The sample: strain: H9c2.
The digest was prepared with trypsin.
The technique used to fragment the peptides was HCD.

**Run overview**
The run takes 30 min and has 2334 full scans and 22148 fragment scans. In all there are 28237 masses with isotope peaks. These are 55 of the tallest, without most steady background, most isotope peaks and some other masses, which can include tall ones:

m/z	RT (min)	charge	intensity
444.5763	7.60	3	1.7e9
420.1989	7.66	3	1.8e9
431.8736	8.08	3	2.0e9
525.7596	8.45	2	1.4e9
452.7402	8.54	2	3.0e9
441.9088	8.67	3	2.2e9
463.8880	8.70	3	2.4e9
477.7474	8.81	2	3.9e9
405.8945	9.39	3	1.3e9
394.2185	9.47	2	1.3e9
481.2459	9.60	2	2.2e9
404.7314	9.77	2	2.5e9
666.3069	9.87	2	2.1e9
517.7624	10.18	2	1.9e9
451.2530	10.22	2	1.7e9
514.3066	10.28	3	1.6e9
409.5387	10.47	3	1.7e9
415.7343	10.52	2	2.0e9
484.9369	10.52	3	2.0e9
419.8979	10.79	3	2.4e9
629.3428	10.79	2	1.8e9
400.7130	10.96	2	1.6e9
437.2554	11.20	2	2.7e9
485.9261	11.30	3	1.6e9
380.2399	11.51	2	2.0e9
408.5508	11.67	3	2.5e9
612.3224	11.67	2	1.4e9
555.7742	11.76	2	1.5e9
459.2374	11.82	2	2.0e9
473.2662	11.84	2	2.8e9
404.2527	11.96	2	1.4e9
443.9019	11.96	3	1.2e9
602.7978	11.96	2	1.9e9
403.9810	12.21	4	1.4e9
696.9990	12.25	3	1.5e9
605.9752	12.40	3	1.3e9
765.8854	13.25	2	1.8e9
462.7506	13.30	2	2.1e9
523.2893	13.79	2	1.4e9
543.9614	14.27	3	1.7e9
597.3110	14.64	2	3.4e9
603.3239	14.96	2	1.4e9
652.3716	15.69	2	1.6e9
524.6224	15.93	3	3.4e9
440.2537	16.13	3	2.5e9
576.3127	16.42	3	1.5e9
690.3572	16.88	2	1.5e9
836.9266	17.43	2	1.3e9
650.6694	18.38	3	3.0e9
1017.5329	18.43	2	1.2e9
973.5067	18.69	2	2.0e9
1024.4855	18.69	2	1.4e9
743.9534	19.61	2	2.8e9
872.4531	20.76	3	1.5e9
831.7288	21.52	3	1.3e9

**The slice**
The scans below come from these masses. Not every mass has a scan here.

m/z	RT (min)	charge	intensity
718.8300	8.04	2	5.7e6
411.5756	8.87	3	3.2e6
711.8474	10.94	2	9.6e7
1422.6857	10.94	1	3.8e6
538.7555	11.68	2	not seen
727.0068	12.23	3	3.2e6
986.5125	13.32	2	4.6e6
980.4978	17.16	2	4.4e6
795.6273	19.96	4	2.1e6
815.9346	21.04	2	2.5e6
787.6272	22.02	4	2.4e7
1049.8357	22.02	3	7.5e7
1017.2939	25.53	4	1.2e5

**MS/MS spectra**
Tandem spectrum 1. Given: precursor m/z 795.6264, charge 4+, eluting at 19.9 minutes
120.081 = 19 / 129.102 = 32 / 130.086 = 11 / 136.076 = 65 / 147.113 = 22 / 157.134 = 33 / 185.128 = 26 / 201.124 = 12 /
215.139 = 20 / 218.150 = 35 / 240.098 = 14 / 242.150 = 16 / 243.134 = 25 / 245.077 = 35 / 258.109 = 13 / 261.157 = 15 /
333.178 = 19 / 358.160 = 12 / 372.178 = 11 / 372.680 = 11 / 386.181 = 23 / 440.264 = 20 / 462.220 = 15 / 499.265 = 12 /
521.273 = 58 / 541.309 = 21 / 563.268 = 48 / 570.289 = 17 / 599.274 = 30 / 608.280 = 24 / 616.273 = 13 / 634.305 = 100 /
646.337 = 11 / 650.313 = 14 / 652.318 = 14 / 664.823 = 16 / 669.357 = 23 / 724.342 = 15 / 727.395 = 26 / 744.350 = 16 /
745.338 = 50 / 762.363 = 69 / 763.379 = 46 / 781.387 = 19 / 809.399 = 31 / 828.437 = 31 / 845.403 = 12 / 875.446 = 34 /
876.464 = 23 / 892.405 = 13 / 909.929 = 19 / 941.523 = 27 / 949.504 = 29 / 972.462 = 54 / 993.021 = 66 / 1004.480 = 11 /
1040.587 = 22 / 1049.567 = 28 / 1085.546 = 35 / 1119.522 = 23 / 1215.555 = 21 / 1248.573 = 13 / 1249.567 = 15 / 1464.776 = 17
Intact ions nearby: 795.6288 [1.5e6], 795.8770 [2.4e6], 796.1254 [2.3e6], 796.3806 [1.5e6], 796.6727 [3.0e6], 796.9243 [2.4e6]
Proposed peptide: ALEQQVEEM(+31.99)KTQLEELEDELQATEDAK
Probability correct: 0.80
Competing matches: another sequence or form 0.20
Assigned peaks: 147.11 y1 | 218.15 y2 | 333.18 y3 | 462.22 y4 | 563.27 y5 | 634.31 y6 | 762.36 y7 | 875.45 y8 | 1119.52 y10 | 185.13 b2 | 570.29 b5 | 669.36 b6 | 724.34 b12++ | 845.40 b14++ | 909.93 b15++ | 129.10 y1-H2O | 130.09 y1-NH3 | 201.12 y2-NH3 | 744.35 y7-H2O | 745.34 y7-NH3 | 372.68 y7-H2O++ | 616.27 y11-NH3++ | 972.46 y17-H2O++ | 157.13 a2 | 215.14 internal LE-CO | 240.10 internal EQ-H2O | 242.15 internal QL | 243.13 internal LE | 245.08 internal ED | 258.11 internal EQ | 358.16 internal VEE | 372.18 internal LEE

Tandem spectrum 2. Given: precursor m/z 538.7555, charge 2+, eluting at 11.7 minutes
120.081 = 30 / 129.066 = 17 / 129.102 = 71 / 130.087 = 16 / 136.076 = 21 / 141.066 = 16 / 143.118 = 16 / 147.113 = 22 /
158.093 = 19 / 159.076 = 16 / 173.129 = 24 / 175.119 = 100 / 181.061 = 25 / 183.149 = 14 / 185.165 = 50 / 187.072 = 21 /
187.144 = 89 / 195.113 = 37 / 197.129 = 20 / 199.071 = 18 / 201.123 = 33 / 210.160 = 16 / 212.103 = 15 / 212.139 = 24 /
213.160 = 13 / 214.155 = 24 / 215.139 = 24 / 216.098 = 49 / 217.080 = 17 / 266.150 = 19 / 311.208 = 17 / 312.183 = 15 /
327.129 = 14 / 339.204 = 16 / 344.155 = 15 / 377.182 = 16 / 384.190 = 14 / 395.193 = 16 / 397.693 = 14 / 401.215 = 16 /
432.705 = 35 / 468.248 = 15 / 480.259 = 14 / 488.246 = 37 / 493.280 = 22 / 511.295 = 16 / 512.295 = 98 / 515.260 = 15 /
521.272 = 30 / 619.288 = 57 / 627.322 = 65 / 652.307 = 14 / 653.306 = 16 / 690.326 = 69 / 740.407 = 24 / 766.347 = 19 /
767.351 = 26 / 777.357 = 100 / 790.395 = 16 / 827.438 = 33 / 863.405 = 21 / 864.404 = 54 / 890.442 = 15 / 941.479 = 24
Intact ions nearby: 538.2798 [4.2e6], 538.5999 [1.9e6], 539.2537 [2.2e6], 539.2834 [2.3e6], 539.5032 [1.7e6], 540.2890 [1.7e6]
Proposed peptide: ADLSAMSPER
Probability correct: 0.99
Competing matches: n/a
Assigned peaks: 175.12 y1 | 401.22 y3 | 488.25 y4 | 619.29 y5 | 690.33 y6 | 777.36 y7 | 890.44 y8 | 187.07 b2 | 158.09 y1-NH3 | 384.19 y3-NH3 | 159.08 a2

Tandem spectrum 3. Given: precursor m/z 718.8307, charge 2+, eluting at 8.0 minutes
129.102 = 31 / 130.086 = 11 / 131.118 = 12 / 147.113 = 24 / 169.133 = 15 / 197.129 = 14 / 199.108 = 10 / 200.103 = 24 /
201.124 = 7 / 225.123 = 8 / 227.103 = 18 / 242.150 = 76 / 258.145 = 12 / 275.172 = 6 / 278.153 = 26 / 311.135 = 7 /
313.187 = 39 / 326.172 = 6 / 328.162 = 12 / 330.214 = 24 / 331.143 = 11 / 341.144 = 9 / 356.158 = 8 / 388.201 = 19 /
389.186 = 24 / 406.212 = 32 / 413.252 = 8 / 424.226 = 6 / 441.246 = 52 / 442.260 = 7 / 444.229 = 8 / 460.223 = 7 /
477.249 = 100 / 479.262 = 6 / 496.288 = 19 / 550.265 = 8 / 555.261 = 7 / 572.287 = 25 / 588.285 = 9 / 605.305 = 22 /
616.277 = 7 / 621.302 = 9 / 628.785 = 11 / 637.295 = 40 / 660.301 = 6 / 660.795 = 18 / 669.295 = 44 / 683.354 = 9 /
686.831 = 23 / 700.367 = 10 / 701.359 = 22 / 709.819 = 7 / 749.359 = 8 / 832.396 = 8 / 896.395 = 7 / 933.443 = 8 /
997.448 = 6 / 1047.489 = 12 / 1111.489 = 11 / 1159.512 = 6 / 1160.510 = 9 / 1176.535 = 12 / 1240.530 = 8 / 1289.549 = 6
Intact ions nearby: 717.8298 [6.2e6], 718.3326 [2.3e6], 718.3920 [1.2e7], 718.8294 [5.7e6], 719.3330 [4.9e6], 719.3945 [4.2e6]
Proposed peptide: VPENTM(+15.99)QAM(+15.99)QQK
Probability correct: 0.99
Competing matches: n/a
Assigned peaks: 147.11 y1 | 275.17 y2 | 550.27 y4 | 621.30 y5 | 749.36 y6 | 896.40 y7 | 997.45 y8 | 1111.49 y9 | 1240.53 y10 | 669.30 y11++ | 197.13 b2 | 326.17 b3 | 129.10 y1-H2O | 130.09 y1-NH3 | 258.15 y2-NH3 | 832.40 y7-CH4SO | 933.44 y8-CH4SO | 1047.49 y9-CH4SO | 1176.54 y10-CH4SO | 637.30 y11-CH4SO++ | 169.13 a2 | 686.83 parent-CH4SO++ | 709.82 parent-H2O++ | 341.14 internal PEN

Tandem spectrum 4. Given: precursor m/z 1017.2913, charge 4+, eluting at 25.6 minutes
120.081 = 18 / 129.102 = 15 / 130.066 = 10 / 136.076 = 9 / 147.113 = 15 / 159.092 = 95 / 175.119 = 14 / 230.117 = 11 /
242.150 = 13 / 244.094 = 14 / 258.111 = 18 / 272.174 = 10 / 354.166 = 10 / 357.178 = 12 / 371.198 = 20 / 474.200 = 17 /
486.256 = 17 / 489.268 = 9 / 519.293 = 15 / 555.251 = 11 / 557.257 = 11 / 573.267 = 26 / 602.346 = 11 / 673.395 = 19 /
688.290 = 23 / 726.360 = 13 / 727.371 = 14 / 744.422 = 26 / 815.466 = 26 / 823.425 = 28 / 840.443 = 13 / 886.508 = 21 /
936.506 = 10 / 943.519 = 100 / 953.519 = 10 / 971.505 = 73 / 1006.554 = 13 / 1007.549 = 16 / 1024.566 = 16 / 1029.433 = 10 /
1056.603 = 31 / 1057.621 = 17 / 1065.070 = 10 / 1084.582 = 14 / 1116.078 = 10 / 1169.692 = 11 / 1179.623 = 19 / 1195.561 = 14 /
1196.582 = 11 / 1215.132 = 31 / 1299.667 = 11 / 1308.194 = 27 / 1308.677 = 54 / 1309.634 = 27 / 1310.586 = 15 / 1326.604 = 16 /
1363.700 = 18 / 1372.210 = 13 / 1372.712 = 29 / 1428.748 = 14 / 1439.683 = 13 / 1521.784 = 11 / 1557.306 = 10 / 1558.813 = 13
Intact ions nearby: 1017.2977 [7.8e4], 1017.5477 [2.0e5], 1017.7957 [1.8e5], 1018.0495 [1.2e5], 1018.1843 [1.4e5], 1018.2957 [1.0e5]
Proposed peptide: QELLENLLAWLQWAETTLTEKDKEVIPQEIEEVK
Probability correct: 0.90
Competing matches: n/a
Assigned peaks: 147.11 y1 | 971.51 y8 | 486.26 y8++ | 1084.58 y9 | 1179.62 y20++ | 1215.13 y21++ | 1308.19 y22++ | 1372.21 y23++ | 1428.75 y24++ | 1521.78 y25++ | 1557.31 y26++ | 258.11 b2 | 371.20 b3 | 727.37 b6 | 840.44 b7 | 953.52 b8 | 1024.57 b9 | 129.10 y1-H2O | 1299.67 y22-NH3++ | 1363.70 y23-NH3++ | 354.17 b3-NH3 | 823.43 b7-NH3 | 936.51 b8-NH3 | 1006.55 b9-H2O | 1007.55 b9-NH3 | 230.12 a2 | 242.15 internal LQ | 244.09 internal EN | 357.18 internal LEN | 159.09 imm. W | 1372.71 y23++ 13C
Another precursor seems to contribute: GTEWVDPEDPTVIAENELLGAAAAIEAAAK (3+), giving 474.20 b4 | 489.27 y5 | 573.27 b5 | 688.29 b6 | 744.42 y8 | 815.47 y9 | 943.52 y11 | 1056.60 y12 | 1169.69 y13

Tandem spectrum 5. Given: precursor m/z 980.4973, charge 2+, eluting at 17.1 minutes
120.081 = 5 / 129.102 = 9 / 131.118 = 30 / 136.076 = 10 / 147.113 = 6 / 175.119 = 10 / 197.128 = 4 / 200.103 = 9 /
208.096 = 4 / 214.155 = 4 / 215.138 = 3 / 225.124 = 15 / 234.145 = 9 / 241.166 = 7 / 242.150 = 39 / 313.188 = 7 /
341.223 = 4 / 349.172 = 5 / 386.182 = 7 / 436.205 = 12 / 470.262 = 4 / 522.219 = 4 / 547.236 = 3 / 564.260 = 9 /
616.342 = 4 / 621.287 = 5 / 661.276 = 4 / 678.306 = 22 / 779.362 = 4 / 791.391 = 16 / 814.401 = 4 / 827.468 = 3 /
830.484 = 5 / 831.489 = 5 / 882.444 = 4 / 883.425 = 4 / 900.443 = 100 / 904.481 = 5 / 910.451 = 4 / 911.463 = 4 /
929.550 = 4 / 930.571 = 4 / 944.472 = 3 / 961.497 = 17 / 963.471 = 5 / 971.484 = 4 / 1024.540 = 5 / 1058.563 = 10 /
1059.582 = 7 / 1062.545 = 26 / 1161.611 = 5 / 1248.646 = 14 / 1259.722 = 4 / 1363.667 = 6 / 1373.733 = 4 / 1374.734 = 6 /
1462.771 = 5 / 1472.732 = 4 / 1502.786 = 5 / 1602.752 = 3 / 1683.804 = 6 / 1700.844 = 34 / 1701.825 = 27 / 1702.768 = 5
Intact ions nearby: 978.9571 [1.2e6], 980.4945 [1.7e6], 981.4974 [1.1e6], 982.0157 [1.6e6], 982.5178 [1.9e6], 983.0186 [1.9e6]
Proposed peptide: AQAGEQDSIEVTLGLEAAR isolated at M+2
Probability correct: 0.60
Competing matches: AQAGEQ(+0.98)DSIEVTLGLEAAR isolated at M+1 0.15; another sequence or form 0.25
A deamidated peptide is hard to tell from a heavier isotope of the unmodified one.
Assigned peaks for the first candidate: 175.12 y1 | 616.34 y6 | 830.48 y8 | 929.55 y9 | 1373.73 y13 | 200.10 b2 | 831.49 y8 13C | 1374.73 y13 13C

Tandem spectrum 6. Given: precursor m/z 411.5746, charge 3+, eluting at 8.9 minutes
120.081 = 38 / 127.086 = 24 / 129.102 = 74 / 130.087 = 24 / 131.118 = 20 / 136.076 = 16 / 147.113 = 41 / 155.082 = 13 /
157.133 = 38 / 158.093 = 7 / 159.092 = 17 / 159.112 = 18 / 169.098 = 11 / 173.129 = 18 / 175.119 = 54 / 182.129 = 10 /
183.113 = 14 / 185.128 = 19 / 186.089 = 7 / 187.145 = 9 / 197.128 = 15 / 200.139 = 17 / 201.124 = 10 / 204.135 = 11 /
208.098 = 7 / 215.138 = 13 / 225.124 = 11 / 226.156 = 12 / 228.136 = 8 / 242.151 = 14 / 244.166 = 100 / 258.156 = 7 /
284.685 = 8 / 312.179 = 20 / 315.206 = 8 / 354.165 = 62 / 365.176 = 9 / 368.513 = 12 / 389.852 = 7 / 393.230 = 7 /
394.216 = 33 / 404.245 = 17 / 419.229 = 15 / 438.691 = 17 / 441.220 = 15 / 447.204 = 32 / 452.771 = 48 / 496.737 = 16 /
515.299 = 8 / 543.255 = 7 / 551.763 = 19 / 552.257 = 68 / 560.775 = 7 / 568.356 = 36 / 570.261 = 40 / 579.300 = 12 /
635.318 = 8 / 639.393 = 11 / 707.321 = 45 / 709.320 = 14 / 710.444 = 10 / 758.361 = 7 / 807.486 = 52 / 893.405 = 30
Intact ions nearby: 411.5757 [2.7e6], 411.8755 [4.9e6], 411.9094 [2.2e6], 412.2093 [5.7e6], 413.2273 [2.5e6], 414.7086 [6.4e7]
Proposed peptide: LASGPPAAPAKPR
Probability correct: 0.99
Competing matches: n/a
Assigned peaks: 175.12 y1 | 568.36 y5 | 284.69 y5++ | 639.39 y6 | 807.49 y8 | 404.25 y8++ | 452.77 y9++ | 185.13 b2 | 158.09 y1-NH3 | 157.13 a2 | 244.17 a3

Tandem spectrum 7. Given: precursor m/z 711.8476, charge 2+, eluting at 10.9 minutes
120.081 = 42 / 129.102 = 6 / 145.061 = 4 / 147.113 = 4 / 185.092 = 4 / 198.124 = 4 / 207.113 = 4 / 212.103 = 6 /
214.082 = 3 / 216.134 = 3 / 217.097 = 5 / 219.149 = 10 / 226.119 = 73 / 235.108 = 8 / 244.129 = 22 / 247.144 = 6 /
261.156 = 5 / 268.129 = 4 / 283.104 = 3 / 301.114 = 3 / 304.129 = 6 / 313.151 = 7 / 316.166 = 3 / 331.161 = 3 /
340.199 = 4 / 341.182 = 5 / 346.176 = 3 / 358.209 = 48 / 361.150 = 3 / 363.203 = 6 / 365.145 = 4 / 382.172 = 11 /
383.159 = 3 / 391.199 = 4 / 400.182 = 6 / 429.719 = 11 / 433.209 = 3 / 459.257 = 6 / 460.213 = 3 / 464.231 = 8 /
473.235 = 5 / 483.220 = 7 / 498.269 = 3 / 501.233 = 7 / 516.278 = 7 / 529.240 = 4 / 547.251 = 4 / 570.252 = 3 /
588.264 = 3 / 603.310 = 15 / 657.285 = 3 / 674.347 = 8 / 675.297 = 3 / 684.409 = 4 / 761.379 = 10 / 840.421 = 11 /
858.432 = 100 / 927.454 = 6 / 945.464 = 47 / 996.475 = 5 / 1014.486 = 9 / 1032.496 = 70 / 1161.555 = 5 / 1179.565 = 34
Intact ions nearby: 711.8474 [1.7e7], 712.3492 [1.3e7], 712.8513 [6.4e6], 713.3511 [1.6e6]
Proposed peptide: GSVFSSPSASGTPNK
Probability correct: 0.99
Competing matches: n/a
Assigned peaks: 147.11 y1 | 261.16 y2 | 358.21 y3 | 459.26 y4 | 516.28 y5 | 603.31 y6 | 674.35 y7 | 761.38 y8 | 858.43 y9 | 429.72 y9++ | 945.46 y10 | 473.24 y10++ | 1032.50 y11 | 1179.57 y12 | 145.06 b2 | 244.13 b3 | 391.20 b4 | 129.10 y1-H2O | 340.20 y3-H2O | 341.18 y3-NH3 | 498.27 y5-H2O | 840.42 y9-H2O | 927.45 y10-H2O | 464.23 y10-H2O++ | 1014.49 y11-H2O | 1161.56 y12-H2O | 226.12 b3-H2O | 547.25 b6-H2O | 216.13 a3 | 363.20 a4 | 185.09 internal SP | 207.11 internal FS-CO | 212.10 internal PN | 217.10 internal FS-H2O | 219.15 internal VF-CO | 235.11 internal FS | 247.14 internal VF | 313.15 internal TPN | 400.18 internal PSASG | 501.23 internal PSASGT | 120.08 imm. F

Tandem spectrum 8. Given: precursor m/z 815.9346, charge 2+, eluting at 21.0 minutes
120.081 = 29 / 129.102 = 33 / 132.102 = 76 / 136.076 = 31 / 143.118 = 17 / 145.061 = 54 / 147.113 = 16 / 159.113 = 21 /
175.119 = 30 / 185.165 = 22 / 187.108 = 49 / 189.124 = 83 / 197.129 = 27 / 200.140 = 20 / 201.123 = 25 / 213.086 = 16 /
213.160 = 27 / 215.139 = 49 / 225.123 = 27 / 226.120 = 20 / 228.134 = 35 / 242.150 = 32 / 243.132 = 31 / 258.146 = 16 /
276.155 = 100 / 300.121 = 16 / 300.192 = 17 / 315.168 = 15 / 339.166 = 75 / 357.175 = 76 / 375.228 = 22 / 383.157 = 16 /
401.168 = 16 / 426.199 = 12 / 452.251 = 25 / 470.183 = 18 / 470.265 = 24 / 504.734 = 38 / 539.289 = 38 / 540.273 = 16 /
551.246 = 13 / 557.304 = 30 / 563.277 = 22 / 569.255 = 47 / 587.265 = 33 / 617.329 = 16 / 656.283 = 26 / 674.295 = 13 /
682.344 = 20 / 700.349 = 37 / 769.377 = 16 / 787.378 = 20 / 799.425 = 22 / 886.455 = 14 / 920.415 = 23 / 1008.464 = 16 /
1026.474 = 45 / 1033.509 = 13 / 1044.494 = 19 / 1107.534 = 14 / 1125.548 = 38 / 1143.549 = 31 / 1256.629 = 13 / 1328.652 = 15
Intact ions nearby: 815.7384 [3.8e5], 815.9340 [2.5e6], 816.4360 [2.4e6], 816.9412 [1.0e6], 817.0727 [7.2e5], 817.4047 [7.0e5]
Proposed peptide: EINLSPDSTSVIVSGL
Probability correct: 0.99
Competing matches: n/a
Assigned peaks: 132.10 y1 | 189.12 y2 | 276.16 y3 | 375.23 y4 | 243.13 b2 | 357.18 b3 | 470.27 b4 | 557.30 b5 | 769.38 b7 | 1044.49 b10 | 1143.55 b11 | 1256.63 b12 | 258.15 y3-H2O | 225.12 b2-H2O | 339.17 b3-H2O | 452.25 b4-H2O | 539.29 b5-H2O | 540.27 b5-NH3 | 1026.47 b10-H2O | 1125.55 b11-H2O | 215.14 a2 | 145.06 internal SG | 159.11 internal SV-CO | 185.17 internal VI-CO | 187.11 internal SV | 200.14 internal IN-CO | 201.12 internal LS | 213.09 internal PD | 213.16 internal VI | 228.13 internal IN | 300.12 internal SPD | 300.19 internal SVI | 315.17 internal NLS | 401.17 internal PDST | 587.27 internal PDSTSV

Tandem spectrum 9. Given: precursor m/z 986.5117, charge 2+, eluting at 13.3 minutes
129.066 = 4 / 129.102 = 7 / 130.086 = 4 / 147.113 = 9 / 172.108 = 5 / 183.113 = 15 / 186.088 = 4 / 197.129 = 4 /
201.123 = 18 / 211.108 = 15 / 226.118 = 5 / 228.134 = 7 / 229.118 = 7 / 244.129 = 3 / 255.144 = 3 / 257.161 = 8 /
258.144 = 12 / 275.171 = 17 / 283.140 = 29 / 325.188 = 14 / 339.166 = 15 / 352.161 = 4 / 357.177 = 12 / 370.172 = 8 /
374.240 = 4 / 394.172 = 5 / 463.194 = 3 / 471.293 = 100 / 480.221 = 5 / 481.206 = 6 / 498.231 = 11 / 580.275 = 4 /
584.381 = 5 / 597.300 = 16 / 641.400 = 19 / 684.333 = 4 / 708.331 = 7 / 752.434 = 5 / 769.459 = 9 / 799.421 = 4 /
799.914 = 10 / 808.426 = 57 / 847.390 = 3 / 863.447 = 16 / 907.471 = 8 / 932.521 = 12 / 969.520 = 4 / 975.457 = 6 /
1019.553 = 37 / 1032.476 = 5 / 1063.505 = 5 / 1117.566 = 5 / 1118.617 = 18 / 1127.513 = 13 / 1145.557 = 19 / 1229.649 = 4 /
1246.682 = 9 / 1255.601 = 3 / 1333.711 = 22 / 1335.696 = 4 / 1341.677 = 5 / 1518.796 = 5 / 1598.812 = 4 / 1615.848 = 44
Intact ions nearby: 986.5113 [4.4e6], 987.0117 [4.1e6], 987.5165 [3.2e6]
Proposed peptide: EVQPGQSQVSYQGLPVQK
Probability correct: 0.99
Competing matches: n/a
Assigned peaks: 147.11 y1 | 275.17 y2 | 374.24 y3 | 471.29 y4 | 584.38 y5 | 641.40 y6 | 769.46 y7 | 932.52 y8 | 1019.55 y9 | 1118.62 y10 | 1246.68 y11 | 1333.71 y12 | 1518.80 y14 | 1615.85 y15 | 808.43 y15++ | 229.12 b2 | 357.18 b3 | 129.10 y1-H2O | 130.09 y1-NH3 | 257.16 y2-H2O | 258.14 y2-NH3 | 752.43 y7-NH3 | 1229.65 y11-NH3 | 799.42 y15-H2O++ | 799.91 y15-NH3++ | 863.45 y16-H2O++ | 211.11 b2-H2O | 339.17 b3-H2O | 708.33 b7-H2O | 201.12 a2 | 186.09 internal GQ | 197.13 internal PV | 226.12 internal QP | 228.13 internal VQ | 283.14 internal QPG | 325.19 internal VQP | 370.17 internal PGQS | 498.23 internal PGQSQ | 597.30 internal PGQSQV

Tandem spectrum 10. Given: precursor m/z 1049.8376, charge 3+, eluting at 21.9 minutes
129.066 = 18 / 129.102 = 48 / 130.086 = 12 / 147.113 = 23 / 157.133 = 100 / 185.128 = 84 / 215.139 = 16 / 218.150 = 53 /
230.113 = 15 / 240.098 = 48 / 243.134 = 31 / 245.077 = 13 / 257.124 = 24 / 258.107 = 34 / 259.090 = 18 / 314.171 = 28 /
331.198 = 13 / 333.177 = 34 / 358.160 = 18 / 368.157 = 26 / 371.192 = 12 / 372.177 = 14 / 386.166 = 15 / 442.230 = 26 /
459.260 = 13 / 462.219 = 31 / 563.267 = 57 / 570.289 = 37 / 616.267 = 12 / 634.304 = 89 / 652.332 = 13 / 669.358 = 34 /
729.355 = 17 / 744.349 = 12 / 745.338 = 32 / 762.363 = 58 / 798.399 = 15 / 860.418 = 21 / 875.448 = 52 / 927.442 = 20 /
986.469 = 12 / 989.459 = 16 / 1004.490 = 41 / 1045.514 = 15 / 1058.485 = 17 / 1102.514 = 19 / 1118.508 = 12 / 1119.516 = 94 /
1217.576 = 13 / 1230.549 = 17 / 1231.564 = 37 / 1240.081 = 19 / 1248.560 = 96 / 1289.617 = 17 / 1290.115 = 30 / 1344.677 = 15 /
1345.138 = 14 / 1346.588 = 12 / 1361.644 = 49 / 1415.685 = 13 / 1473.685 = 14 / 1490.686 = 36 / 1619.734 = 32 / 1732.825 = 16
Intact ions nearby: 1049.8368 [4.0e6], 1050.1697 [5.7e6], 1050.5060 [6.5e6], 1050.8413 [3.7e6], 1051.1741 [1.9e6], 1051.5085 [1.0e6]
Proposed peptide: ALEQQVEEMKTQLEELEDELQATEDAK
Probability correct: 0.99
Competing matches: n/a
Assigned peaks: 147.11 y1 | 218.15 y2 | 333.18 y3 | 462.22 y4 | 563.27 y5 | 634.30 y6 | 762.36 y7 | 875.45 y8 | 1004.49 y9 | 1119.52 y10 | 1248.56 y11 | 1361.64 y12 | 1490.69 y13 | 1619.73 y14 | 1732.83 y15 | 1045.51 y18++ | 1240.08 y21++ | 1289.62 y22++ | 185.13 b2 | 314.17 b3 | 442.23 b4 | 570.29 b5 | 669.36 b6 | 798.40 b7 | 927.44 b8 | 1058.49 b9 | 1415.69 b12 | 129.10 y1-H2O | 130.09 y1-NH3 | 744.35 y7-H2O | 745.34 y7-NH3 | 1230.55 y11-H2O | 616.27 y11-NH3++ | 1102.51 y19-NH3++ | 1231.56 y21-NH3++ | 652.33 b6-NH3 | 157.13 a2 | 215.14 internal LE-CO | 230.11 internal TQ | 240.10 internal EQ-H2O | 243.13 internal LE | 245.08 internal ED | 257.12 internal QQ | 258.11 internal EQ | 259.09 internal EE | 358.16 internal VEE | 368.16 internal EQQ-H2O | 371.19 internal LEQ | 372.18 internal LEE | 386.17 internal EQQ | 1290.12 y22++ 13C

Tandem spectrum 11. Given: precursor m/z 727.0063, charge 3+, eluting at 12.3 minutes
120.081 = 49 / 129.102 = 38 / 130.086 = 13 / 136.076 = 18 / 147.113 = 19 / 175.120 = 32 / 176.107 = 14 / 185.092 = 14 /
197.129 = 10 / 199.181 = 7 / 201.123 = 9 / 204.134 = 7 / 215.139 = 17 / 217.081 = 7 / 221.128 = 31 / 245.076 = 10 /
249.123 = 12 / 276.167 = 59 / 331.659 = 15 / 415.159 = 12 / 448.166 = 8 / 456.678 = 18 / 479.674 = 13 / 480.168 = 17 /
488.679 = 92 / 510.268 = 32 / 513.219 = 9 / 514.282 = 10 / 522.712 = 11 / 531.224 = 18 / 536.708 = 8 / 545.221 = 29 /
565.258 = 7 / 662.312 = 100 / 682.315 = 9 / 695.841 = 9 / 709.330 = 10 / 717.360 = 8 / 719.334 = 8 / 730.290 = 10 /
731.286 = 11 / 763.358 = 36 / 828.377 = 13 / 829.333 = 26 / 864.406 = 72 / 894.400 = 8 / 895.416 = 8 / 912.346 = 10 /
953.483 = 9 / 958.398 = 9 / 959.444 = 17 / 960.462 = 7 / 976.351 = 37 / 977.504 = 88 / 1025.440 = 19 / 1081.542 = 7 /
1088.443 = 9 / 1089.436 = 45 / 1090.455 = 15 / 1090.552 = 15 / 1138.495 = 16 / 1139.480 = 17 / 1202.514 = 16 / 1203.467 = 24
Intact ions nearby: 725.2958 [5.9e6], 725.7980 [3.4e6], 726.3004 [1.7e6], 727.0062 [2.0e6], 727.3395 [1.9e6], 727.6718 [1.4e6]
Proposed peptide: AEHM(+15.99)ETNM(+15.99)LILTTPSSDTR
Probability correct: 0.99
Competing matches: n/a
Assigned peaks: 175.12 y1 | 276.17 y2 | 565.26 y5 | 662.31 y6 | 331.66 y6++ | 763.36 y7 | 864.41 y8 | 415.16 b7++ | 976.35 b8 | 488.68 b8++ | 1089.44 b9 | 545.22 b9++ | 1202.51 b10 | 960.46 y9-NH3 | 479.67 b8-H2O++ | 480.17 b8-NH3++ | 1025.44 b9-CH4SO | 536.71 b9-NH3++ | 185.09 internal PS | 197.13 internal LT-H2O | 215.14 internal LT | 217.08 internal DT

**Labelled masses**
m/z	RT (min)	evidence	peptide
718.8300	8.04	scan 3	VPENTM(+15.99)QAM(+15.99)QQK
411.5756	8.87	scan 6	LASGPPAAPAKPR
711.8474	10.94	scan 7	GSVFSSPSASGTPNK
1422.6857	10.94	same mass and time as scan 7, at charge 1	GSVFSSPSASGTPNK
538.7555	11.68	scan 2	ADLSAMSPER
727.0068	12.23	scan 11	AEHM(+15.99)ETNM(+15.99)LILTTPSSDTR
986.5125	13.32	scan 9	EVQPGQSQVSYQGLPVQK
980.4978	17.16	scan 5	AQAGEQDSIEVTLGLEAAR isolated at M+2 (uncertain)
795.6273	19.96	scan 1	ALEQQVEEM(+31.99)KTQLEELEDELQATEDAK (uncertain)
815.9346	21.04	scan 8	EINLSPDSTSVIVSGL
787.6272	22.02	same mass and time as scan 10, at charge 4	ALEQQVEEMKTQLEELEDELQATEDAK
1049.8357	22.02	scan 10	ALEQQVEEMKTQLEELEDELQATEDAK
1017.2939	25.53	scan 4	QELLENLLAWLQWAETTLTEKDKEVIPQEIEEVK